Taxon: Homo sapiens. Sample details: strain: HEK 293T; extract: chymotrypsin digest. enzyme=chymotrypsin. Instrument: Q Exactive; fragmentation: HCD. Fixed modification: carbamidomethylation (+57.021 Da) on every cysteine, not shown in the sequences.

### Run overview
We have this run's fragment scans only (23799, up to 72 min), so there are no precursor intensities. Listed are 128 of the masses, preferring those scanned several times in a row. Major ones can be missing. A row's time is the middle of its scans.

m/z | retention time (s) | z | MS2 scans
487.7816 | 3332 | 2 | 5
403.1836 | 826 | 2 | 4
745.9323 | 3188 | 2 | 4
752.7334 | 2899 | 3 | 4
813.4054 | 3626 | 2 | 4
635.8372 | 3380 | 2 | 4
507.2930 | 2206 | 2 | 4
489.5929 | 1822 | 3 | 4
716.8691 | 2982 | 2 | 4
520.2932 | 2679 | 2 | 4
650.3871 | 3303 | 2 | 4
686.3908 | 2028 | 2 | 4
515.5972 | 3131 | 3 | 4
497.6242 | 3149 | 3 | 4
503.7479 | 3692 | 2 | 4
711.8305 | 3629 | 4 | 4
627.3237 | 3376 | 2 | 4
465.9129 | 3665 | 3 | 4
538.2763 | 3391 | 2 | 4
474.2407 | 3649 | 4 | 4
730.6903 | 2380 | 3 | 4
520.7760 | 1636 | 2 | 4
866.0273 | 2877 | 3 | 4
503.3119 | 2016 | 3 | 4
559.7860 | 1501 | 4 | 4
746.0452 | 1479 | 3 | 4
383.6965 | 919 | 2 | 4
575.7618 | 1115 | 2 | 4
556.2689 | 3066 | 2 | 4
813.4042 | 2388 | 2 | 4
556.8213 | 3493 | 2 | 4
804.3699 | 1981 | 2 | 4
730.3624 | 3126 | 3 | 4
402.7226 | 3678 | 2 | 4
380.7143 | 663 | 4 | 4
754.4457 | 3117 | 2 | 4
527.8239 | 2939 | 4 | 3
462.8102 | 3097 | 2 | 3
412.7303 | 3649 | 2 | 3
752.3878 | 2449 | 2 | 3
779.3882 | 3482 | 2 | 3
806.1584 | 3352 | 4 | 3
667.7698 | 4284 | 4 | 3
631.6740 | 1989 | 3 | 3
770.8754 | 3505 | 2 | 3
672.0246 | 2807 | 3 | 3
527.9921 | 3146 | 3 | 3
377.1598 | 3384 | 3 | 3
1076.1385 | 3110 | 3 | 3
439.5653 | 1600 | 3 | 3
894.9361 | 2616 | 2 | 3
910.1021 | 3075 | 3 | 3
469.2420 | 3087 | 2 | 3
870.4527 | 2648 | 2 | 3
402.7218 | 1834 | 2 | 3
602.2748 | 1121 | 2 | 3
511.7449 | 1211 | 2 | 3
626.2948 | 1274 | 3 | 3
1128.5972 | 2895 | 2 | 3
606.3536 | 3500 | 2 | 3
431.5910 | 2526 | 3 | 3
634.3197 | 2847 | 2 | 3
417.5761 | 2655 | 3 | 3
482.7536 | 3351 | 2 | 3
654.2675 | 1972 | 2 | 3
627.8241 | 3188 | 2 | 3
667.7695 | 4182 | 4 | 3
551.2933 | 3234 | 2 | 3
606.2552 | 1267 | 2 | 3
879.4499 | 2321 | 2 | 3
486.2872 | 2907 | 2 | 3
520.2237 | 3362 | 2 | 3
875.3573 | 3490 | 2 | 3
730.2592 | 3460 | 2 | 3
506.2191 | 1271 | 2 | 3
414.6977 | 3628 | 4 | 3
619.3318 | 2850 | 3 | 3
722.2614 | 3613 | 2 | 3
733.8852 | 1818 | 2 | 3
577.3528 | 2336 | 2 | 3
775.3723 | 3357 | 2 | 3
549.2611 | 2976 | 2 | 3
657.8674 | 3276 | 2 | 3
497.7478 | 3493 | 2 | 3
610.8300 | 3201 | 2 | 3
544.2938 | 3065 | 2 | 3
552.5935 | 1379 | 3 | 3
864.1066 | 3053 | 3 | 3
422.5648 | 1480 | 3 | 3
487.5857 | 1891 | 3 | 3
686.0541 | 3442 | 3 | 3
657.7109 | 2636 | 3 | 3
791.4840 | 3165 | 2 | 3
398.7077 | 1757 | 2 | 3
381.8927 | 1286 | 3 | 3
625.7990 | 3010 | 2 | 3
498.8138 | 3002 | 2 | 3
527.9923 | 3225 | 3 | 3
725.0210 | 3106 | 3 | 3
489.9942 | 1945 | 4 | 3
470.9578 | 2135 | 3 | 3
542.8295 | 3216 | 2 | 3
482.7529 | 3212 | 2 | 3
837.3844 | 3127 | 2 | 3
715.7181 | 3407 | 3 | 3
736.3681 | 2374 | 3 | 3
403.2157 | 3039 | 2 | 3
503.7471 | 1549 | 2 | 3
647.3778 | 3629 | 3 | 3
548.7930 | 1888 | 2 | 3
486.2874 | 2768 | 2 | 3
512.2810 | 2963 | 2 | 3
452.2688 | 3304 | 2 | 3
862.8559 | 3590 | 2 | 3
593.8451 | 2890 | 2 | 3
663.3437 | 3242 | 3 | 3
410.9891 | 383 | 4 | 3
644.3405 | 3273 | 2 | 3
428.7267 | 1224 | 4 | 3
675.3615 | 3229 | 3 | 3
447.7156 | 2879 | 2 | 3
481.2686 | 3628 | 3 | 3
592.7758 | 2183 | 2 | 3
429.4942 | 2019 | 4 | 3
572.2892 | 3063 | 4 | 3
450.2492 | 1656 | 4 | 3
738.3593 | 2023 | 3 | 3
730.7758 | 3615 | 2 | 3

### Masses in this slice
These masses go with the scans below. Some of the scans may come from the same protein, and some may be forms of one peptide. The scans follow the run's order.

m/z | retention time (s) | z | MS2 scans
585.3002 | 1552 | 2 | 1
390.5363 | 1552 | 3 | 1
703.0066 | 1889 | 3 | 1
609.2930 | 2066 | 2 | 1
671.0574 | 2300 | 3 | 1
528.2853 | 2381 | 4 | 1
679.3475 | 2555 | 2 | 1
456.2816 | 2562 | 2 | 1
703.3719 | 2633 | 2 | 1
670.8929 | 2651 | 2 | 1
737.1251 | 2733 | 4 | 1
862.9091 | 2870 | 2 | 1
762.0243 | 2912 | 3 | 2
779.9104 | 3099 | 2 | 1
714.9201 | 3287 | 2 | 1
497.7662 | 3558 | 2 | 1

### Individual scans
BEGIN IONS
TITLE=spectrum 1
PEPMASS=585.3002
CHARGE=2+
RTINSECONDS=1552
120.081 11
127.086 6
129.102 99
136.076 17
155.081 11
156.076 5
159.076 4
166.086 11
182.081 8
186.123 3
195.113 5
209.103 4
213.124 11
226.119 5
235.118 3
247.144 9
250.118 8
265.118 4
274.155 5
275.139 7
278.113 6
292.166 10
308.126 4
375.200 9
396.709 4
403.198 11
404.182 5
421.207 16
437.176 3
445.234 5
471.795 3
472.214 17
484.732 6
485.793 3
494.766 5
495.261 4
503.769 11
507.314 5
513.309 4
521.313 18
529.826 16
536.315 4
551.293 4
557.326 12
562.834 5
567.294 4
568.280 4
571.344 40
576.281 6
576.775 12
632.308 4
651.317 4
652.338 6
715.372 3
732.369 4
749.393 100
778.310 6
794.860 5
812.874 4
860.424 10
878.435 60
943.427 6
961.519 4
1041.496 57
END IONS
Fragment matches: [(182.081, "y1"), (551.293, "y4"), (652.338, "y5"), (749.393, "y6"), (375.200, "y6++"), (878.435, "y7"), (1041.496, "y8"), (292.166, "b2"), (421.207, "b3"), (494.766, "b8++"), (732.369, "y6-NH3"), (860.424, "y7-H2O"), (274.155, "b2-H2O"), (275.139, "b2-NH3"), (403.198, "b3-H2O"), (404.182, "b3-NH3"), (136.076, "Imm-Y")]
Call: KYEPTNVRY
Certainty: almost certain, 99%
Competing matches: none
Source protein: General transcription factor 3C polypeptide 3 (GTF3C3, Q9Y5Q9)

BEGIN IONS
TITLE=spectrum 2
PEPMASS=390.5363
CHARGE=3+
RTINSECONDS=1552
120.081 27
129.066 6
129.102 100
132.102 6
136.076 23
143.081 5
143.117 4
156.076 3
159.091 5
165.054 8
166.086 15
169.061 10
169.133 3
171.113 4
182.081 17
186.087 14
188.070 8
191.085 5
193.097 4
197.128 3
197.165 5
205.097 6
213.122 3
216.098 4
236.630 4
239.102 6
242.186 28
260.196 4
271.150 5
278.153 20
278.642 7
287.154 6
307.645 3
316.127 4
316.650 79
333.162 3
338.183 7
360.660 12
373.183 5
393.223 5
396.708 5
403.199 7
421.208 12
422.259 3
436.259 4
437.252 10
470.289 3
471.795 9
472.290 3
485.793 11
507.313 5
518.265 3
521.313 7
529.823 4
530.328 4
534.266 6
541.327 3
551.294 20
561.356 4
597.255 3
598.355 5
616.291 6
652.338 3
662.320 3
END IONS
The same neutral mass as scan 1, in a different charge state and at about the same time. Recurring here: that scan's b3, y1, y4 and y5.
Fragment matches: [(182.081, "y1"), (338.183, "y2"), (437.252, "y3"), (551.294, "y4"), (652.338, "y5"), (421.208, "b3"), (518.265, "b4"), (534.266, "y4-NH3"), (403.199, "b3-H2O"), (136.076, "Imm-Y")]
Call: KYEPTNVRY
Certainty: almost certain, 99%
Competing matches: none
Source protein: General transcription factor 3C polypeptide 3 (GTF3C3, Q9Y5Q9)

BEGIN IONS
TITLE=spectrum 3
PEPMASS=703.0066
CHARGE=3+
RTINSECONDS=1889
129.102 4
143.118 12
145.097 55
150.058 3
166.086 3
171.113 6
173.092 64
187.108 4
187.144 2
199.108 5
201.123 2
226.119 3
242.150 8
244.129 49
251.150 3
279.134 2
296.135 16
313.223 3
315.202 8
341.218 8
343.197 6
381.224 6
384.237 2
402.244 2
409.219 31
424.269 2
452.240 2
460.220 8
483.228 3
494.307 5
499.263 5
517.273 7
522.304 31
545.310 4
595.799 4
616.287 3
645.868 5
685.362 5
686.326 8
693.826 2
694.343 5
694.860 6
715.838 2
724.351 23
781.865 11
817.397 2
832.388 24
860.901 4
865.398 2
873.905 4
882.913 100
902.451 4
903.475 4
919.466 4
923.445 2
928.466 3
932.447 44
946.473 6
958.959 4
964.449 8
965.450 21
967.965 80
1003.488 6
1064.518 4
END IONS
Fragment matches: [(150.058, "y1"), (903.475, "y8"), (452.240, "y8++"), (595.799, "y11++"), (724.351, "y13++"), (781.865, "y14++"), (832.388, "y15++"), (882.913, "y16++"), (932.447, "y17++"), (967.965, "y18++"), (1003.488, "y19++"), (173.092, "b2"), (244.129, "b3"), (343.197, "b4"), (715.838, "y13-NH3++"), (873.905, "y16-H2O++"), (923.445, "y17-H2O++"), (958.959, "y18-H2O++"), (226.119, "b3-H2O"), (145.097, "a2"), (315.202, "a4"), (143.118, "int. AV-CO"), (171.113, "int. AV"), (201.123, "int. VT"), (242.150, "int. AAV")]
Call: TAAVTTDQETGERRLEAGAM
Certainty: almost certain, 99%
Competing matches: none
Source protein: DNA replication licensing factor MCM3 (MCM3, P25205)

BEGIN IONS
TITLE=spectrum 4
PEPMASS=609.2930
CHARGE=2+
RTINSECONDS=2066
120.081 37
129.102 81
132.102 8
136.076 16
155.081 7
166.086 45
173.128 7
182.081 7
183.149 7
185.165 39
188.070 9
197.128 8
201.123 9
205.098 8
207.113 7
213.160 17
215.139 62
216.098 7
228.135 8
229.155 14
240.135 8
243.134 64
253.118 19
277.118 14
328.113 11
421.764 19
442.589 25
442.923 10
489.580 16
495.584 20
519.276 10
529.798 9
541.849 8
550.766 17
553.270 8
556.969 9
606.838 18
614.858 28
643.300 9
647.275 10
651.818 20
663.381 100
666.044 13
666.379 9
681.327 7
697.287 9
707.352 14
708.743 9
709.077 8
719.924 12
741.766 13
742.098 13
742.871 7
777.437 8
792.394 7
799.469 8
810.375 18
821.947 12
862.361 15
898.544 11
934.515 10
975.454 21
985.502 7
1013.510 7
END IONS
Fragment matches: [(166.086, "y1"), (647.275, "y5"), (862.361, "y7"), (975.454, "y8"), (243.134, "b2"), (277.118, "y2-H2O"), (215.139, "a2"), (120.081, "Imm-F")]
Call: LEISQHSQEF
Certainty: highly likely, 90%
Competing matches: none
Source protein: tRNA methyltransferase 10 homolog C (TRMT10C, Q7L0Y3)

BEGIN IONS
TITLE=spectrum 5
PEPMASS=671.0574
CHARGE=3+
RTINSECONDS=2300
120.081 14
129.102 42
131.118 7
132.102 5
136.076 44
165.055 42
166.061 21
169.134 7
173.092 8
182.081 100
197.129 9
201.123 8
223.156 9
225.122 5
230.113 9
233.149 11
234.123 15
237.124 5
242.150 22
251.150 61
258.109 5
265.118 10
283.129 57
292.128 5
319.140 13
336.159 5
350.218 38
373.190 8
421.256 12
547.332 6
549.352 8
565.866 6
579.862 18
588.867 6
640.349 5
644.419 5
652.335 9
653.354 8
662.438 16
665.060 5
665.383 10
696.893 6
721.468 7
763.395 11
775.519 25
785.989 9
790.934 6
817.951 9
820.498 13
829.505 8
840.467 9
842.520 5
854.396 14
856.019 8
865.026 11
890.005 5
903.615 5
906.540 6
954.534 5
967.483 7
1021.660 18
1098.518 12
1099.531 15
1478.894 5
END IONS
Fragment matches: [(182.081, "y1"), (283.129, "y2"), (251.150, "b2"), (350.218, "b3"), (421.256, "b4"), (549.352, "b5"), (662.438, "b6"), (775.519, "b7"), (903.615, "b8"), (721.468, "b13++"), (785.989, "b14++"), (829.505, "b15++"), (865.026, "b16++"), (265.118, "y2-H2O"), (336.159, "y3-H2O"), (644.419, "b6-H2O"), (820.498, "b15-H2O++"), (856.019, "b16-H2O++"), (906.540, "b17-H2O++"), (223.156, "a2"), (665.060, "p-H2O+++"), (665.383, "p-NH3+++"), (169.134, "int. PV-CO"), (173.092, "int. AT"), (197.129, "int. PV"), (230.113, "int. TQ"), (258.109, "int. QE"), (136.076, "Imm-Y")]
Call: IHVAKIIKPVLTQESATY
Certainty: almost certain, 99%
Competing matches: none
Source protein: DNA replication licensing factor MCM3 (MCM3, P25205)

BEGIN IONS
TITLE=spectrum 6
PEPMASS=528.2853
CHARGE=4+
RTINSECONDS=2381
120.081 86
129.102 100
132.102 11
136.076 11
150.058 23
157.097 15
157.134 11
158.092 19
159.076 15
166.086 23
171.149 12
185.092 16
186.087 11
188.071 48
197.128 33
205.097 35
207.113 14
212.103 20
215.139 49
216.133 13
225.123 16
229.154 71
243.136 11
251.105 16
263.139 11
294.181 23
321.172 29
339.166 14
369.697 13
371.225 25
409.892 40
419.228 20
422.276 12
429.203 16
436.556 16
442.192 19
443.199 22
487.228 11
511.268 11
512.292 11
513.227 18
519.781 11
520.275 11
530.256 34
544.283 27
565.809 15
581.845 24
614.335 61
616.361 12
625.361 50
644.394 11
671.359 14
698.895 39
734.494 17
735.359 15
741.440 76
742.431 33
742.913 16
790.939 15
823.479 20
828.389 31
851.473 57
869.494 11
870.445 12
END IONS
Fragment matches: [(166.086, "y1"), (294.181, "y2"), (422.276, "y3"), (734.494, "y6"), (581.845, "y10++"), (625.361, "y11++"), (698.895, "y12++"), (790.939, "y14++"), (216.133, "b2"), (530.256, "b5"), (616.361, "y11-H2O++"), (513.227, "b5-NH3"), (120.081, "Imm-F")]
Call: SKDAQPSFSAEDIAKIKKF
Certainty: almost certain, 99%
Competing matches: none
Source protein: DNA replication licensing factor MCM3 (MCM3, P25205)

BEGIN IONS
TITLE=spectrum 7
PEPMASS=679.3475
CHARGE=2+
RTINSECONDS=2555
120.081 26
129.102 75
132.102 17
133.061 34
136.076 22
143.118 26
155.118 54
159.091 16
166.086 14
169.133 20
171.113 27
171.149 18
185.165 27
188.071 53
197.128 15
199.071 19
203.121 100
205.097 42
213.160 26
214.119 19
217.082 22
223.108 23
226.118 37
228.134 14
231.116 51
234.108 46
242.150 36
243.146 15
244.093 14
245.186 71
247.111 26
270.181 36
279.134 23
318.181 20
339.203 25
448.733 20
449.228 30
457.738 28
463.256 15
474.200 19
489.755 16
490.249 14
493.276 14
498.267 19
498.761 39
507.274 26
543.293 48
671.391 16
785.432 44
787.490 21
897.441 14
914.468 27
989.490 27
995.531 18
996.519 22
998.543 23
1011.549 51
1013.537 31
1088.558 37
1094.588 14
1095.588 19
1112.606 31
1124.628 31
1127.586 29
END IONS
Fragment matches: [(205.097, "y1"), (318.181, "y2"), (543.293, "y4"), (671.391, "y5"), (785.432, "y6"), (998.543, "y8"), (1127.586, "y9"), (231.116, "b2"), (474.200, "b4"), (203.121, "a2"), (339.203, "int. PQL"), (159.091, "Imm-W")]
Call: VMENVNKPQLW
Certainty: almost certain, 99%
Competing matches: none
Source protein: General transcription factor 3C polypeptide 3 (GTF3C3, Q9Y5Q9)

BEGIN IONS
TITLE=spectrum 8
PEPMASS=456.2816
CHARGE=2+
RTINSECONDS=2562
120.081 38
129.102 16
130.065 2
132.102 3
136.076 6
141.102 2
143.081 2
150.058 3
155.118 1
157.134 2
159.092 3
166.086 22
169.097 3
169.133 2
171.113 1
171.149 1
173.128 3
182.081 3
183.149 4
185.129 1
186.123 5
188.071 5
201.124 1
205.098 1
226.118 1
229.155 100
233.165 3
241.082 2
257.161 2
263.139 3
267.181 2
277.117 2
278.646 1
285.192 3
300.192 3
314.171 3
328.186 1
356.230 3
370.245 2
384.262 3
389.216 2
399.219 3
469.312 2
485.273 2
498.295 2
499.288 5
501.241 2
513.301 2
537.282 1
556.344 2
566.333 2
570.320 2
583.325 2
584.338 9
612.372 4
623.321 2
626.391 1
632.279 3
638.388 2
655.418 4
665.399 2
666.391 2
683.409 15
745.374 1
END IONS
Fragment matches: [(132.102, "y1"), (229.155, "y2"), (300.192, "y3"), (186.123, "b2"), (285.192, "b3"), (384.262, "b4"), (499.288, "b5"), (612.372, "b6"), (683.409, "b7"), (169.097, "b2-NH3"), (267.181, "b3-H2O"), (665.399, "b7-H2O"), (655.418, "a7"), (157.134, "int. LA-CO"), (185.129, "int. LA"), (314.171, "int. VVD"), (328.186, "int. VDL")]
Call: GKVVDLAPL
Certainty: almost certain, 98%
Competing matches: none
Source protein: General transcription factor 3C polypeptide 3 (GTF3C3, Q9Y5Q9)

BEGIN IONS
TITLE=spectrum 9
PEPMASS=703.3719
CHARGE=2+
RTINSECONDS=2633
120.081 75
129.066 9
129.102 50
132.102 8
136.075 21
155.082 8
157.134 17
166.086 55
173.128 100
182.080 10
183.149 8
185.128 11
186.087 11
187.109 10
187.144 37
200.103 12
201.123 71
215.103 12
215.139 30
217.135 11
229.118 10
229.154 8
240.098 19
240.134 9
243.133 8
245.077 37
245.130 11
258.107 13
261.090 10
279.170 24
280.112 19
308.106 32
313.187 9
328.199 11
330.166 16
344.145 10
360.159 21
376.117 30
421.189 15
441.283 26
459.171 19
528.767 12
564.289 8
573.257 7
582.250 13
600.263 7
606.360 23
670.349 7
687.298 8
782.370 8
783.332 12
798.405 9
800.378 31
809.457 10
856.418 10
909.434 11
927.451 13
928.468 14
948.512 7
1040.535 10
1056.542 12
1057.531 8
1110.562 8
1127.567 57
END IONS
Fragment matches: [(166.086, "y1"), (279.170, "y2"), (606.360, "y5"), (948.512, "y8"), (201.123, "b2"), (330.166, "b3"), (573.257, "b5"), (687.298, "b6"), (800.378, "b7"), (928.468, "b8"), (1056.542, "b9"), (528.767, "b9++"), (1127.567, "b10"), (564.289, "b10++"), (782.370, "b7-H2O"), (173.128, "a2"), (157.134, "int. AI-CO"), (185.128, "int. AI"), (200.103, "int. QA"), (215.139, "int. LE-CO"), (240.098, "int. EQ-H2O"), (243.133, "int. LE"), (258.107, "int. EQ"), (313.187, "int. QAI"), (328.199, "int. KQA"), (441.283, "int. IKQA"), (120.081, "Imm-F")]
Call: SLEQDNIKQAIF
Certainty: almost certain, 99%
Competing matches: none
Source protein: General transcription factor 3C polypeptide 3 (GTF3C3, Q9Y5Q9)

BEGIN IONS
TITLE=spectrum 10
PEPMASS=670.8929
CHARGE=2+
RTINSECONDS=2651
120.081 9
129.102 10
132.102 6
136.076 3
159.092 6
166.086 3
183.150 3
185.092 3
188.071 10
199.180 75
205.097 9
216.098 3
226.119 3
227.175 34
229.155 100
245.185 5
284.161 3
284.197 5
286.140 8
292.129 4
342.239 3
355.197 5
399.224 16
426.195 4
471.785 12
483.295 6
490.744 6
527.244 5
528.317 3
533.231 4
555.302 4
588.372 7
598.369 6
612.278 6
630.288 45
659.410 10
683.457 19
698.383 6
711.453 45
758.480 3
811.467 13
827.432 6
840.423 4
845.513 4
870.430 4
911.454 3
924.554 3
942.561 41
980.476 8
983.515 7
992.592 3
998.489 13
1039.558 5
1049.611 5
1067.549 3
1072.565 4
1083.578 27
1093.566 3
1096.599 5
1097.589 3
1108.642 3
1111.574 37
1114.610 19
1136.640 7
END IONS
Fragment matches: [(132.102, "y1"), (245.185, "y2"), (588.372, "y5"), (659.410, "y6"), (758.480, "y7"), (845.513, "y8"), (942.561, "y9"), (471.785, "y9++"), (1114.610, "y11"), (227.175, "b2"), (284.197, "b3"), (399.224, "b4"), (1096.599, "b11"), (924.554, "y9-H2O"), (1097.589, "y11-NH3"), (199.180, "a2"), (284.161, "int. PSV"), (286.140, "int. IGD"), (355.197, "int. PSVA"), (483.295, "int. PSVAK")]
Call: LIGDPSVAKSQLL
Certainty: almost certain, 99%
Competing matches: none
Source protein: DNA replication licensing factor MCM3 (MCM3, P25205)

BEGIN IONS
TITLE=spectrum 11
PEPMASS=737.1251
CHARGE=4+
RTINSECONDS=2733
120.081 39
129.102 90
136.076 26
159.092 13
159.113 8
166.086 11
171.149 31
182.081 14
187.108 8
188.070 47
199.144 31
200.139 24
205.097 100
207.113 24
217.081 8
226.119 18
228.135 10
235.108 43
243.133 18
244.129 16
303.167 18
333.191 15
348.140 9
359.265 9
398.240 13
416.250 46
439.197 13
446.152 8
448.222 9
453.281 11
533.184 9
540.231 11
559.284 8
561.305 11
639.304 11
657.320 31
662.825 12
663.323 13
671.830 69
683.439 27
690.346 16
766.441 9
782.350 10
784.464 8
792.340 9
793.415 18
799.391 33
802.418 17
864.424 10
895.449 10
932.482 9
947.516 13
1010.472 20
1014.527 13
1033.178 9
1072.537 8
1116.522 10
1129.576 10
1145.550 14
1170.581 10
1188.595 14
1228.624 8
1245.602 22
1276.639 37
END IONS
Fragment matches: [(205.097, "y1"), (333.191, "y2"), (448.222, "y3"), (561.305, "y4"), (690.346, "y5"), (932.482, "y7"), (1245.602, "y10"), (671.830, "y11++"), (303.167, "b3"), (416.250, "b4"), (784.464, "b8"), (947.516, "b9"), (802.418, "b15++"), (662.825, "y11-H2O++"), (663.323, "y11-NH3++"), (398.240, "b4-H2O"), (766.441, "b8-H2O"), (793.415, "b15-H2O++"), (540.231, "int. PPSEE"), (657.320, "int. PKNEST"), (136.076, "Imm-Y"), (159.092, "Imm-W")]
Call: SSKIPAVTYPKNESTPPSEELELDKW
Certainty: highly likely, 90%
Competing matches: none
Source protein: tRNA methyltransferase 10 homolog C (TRMT10C, Q7L0Y3)

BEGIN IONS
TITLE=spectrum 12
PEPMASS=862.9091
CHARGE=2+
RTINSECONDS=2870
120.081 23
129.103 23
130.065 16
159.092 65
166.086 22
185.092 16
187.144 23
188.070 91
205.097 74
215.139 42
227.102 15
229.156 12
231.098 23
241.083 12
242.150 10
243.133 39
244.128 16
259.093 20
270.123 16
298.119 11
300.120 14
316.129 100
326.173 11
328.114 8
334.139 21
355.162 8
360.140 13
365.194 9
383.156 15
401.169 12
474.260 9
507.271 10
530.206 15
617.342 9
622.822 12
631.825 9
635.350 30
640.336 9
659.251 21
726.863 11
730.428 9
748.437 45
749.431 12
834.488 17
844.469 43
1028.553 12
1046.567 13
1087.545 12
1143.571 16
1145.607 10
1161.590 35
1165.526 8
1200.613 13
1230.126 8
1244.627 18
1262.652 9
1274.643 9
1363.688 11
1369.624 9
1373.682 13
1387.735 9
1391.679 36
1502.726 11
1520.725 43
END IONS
Fragment matches: [(205.097, "y1"), (334.139, "y2"), (1369.624, "y12"), (243.133, "b2"), (635.350, "b6"), (748.437, "b7"), (1046.567, "b10"), (1161.590, "b11"), (1262.652, "b12"), (631.825, "b12++"), (1391.679, "b13"), (1520.725, "b14"), (316.129, "y2-H2O"), (617.342, "b6-H2O"), (730.428, "b7-H2O"), (844.469, "b8-H2O"), (1028.553, "b10-H2O"), (1143.571, "b11-H2O"), (1244.627, "b12-H2O"), (622.822, "b12-H2O++"), (1373.682, "b13-H2O"), (1502.726, "b14-H2O"), (215.139, "a2"), (1363.688, "a13"), (185.092, "int. PS"), (231.098, "int. TE"), (241.083, "int. EE-H2O"), (259.093, "int. EE"), (300.120, "int. PSD"), (360.140, "int. TEE"), (365.194, "int. HLN"), (401.169, "int. PSDT"), (530.206, "int. PSDTE"), (659.251, "int. PSDTEE"), (159.092, "Imm-W")]
Call: ELIAAHLNPSDTEEW
Certainty: almost certain, 99%
Competing matches: none
Source protein: General transcription factor 3C polypeptide 3 (GTF3C3, Q9Y5Q9)

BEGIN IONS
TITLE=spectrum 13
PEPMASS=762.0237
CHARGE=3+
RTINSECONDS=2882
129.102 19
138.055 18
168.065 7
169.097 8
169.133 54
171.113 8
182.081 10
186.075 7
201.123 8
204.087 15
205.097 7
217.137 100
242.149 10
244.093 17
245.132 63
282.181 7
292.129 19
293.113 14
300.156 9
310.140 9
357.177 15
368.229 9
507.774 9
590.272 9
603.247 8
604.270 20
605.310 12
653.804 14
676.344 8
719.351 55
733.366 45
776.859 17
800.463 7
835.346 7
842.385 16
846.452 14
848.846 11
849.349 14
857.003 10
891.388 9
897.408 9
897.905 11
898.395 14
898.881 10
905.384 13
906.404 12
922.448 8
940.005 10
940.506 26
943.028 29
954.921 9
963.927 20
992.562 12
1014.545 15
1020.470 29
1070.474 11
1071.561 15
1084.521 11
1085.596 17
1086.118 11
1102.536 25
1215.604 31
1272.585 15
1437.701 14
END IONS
Fragment matches: [(368.229, "y3"), (1437.701, "y12"), (719.351, "y12++"), (776.859, "y13++"), (842.385, "y14++"), (963.927, "y16++"), (1020.470, "y17++"), (245.132, "b2"), (897.408, "y15-H2O++"), (897.905, "y15-NH3++"), (954.921, "y16-H2O++"), (217.137, "a2"), (357.177, "int. LDQ")]
Call: IMLDQMDPEQDREISDHVL
Certainty: highly likely, 90%
Competing matches: none
Source protein: DNA replication licensing factor MCM3 (MCM3, P25205)

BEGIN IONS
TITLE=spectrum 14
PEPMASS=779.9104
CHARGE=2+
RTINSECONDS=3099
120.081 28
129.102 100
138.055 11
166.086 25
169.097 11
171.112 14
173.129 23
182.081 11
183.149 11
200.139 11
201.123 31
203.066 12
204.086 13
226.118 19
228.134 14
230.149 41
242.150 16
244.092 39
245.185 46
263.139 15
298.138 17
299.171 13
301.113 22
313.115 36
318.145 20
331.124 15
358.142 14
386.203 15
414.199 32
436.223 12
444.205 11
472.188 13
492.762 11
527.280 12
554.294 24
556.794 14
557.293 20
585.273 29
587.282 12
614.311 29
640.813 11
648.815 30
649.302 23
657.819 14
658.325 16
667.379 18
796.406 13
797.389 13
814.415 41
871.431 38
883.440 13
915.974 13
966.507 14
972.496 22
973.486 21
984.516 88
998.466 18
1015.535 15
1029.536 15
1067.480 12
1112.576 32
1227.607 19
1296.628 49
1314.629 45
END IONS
Fragment matches: [(245.185, "y2"), (230.149, "b2"), (587.282, "b5"), (814.415, "b7"), (871.431, "b8"), (436.223, "b8++"), (984.516, "b9"), (492.762, "b9++"), (1112.576, "b10"), (556.794, "b10++"), (1227.607, "b11"), (614.311, "b11++"), (1314.629, "b12"), (657.819, "b12++"), (557.293, "y5-H2O"), (796.406, "b7-H2O"), (797.389, "b7-NH3"), (966.507, "b9-H2O"), (1296.628, "b12-H2O"), (648.815, "b12-H2O++"), (649.302, "b12-NH3++"), (171.112, "int. IG"), (173.129, "int. SL-CO"), (200.139, "int. NI-CO"), (201.123, "int. SL"), (203.066, "int. DS"), (228.134, "int. NI"), (242.150, "int. LQ"), (244.092, "int. EN"), (299.171, "int. GLQ"), (313.115, "int. QDS-H2O"), (331.124, "int. QDS"), (358.142, "int. PME"), (414.199, "int. ENIG"), (444.205, "int. LQDS"), (472.188, "int. PMEN"), (585.273, "int. PMENI"), (658.325, "b12++ isotope")]
Call: KTPMENIGLQDSLL
Certainty: almost certain, 99%
Competing matches: none
Source protein: DNA replication licensing factor MCM3 (MCM3, P25205)

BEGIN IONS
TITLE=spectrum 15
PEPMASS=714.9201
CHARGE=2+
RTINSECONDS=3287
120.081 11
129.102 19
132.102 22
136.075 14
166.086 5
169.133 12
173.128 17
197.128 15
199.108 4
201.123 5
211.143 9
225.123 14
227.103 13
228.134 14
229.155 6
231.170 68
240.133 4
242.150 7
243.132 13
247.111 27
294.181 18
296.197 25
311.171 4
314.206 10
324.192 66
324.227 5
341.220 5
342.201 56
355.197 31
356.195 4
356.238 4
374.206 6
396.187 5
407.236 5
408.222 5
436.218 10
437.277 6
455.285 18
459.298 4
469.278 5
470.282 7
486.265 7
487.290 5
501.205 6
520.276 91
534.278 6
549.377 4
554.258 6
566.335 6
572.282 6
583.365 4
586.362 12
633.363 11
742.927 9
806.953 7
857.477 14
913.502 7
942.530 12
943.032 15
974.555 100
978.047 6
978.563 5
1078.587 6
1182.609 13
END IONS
Fragment matches: -
Call: unidentified

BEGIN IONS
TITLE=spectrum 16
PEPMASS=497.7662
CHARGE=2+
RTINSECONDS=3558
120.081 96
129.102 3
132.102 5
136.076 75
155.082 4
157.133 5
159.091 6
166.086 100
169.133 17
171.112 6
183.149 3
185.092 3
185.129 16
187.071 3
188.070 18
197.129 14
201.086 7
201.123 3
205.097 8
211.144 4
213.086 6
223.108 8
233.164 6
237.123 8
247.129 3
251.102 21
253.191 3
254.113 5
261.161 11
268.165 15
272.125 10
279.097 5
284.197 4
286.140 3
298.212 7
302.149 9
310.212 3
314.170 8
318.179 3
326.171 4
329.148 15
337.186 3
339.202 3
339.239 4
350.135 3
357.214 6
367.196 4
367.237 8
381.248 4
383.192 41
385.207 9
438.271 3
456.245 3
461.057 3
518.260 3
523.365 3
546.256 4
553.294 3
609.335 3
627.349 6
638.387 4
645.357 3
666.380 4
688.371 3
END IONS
Fragment matches: [(166.086, "y1"), (329.148, "y2"), (171.112, "b2"), (284.197, "b3"), (381.248, "b4"), (666.380, "b7"), (638.387, "a7"), (169.133, "int. PV-CO"), (183.149, "int. LP-CO"), (187.071, "int. AD"), (197.129, "int. PV"), (211.144, "int. LP"), (251.102, "int. DY-CO"), (268.165, "int. GLP"), (279.097, "int. DY"), (286.140, "int. VAD"), (310.212, "int. LPV"), (350.135, "int. ADY"), (383.192, "int. PVAD"), (546.256, "int. PVADY"), (120.081, "Imm-F"), (136.076, "Imm-Y")]
Call: LGLPVADYF
Certainty: highly likely, 95%
Competing matches: none
Source protein: ERI1 exoribonuclease 3 (ERI3, O43414)

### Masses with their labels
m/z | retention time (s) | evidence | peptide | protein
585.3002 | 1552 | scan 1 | KYEPTNVRY | GTF3C3
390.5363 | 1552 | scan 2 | KYEPTNVRY | GTF3C3
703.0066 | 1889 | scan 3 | TAAVTTDQETGERRLEAGAM | MCM3
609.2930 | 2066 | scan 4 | LEISQHSQEF | TRMT10C
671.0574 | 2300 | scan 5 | IHVAKIIKPVLTQESATY | MCM3
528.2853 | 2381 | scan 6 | SKDAQPSFSAEDIAKIKKF | MCM3
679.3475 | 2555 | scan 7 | VMENVNKPQLW | GTF3C3
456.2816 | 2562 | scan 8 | GKVVDLAPL | GTF3C3
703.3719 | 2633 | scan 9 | SLEQDNIKQAIF | GTF3C3
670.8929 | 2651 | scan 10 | LIGDPSVAKSQLL | MCM3
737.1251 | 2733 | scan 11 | SSKIPAVTYPKNESTPPSEELELDKW | TRMT10C
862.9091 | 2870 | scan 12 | ELIAAHLNPSDTEEW | GTF3C3
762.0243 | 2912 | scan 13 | IMLDQMDPEQDREISDHVL | MCM3
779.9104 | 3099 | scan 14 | KTPMENIGLQDSLL | MCM3
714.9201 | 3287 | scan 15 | unassigned | -
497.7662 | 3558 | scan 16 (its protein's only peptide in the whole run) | LGLPVADYF | ERI3 (rests on one peptide)

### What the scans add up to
- Scans 1, 2, 7, 8, 9 and 12: 5 peptides of General transcription factor 3C polypeptide 3 (GTF3C3, Q9Y5Q9). These scans cover residues 206-220, 227-238, 245-253, 480-488 and 693-703 of its 886 residues.
- Scans 3, 5, 6, 10, 13 and 14: 6 peptides of DNA replication licensing factor MCM3 (MCM3, P25205). These scans cover residues 269-287, 343-355, 379-398, 463-476, 484-502 and 572-589 of its 808 residues.
- Scans 4 and 11: 2 peptides of tRNA methyltransferase 10 homolog C (TRMT10C, Q7L0Y3). These scans cover residues 41-66 and 385-394 of its 403 residues.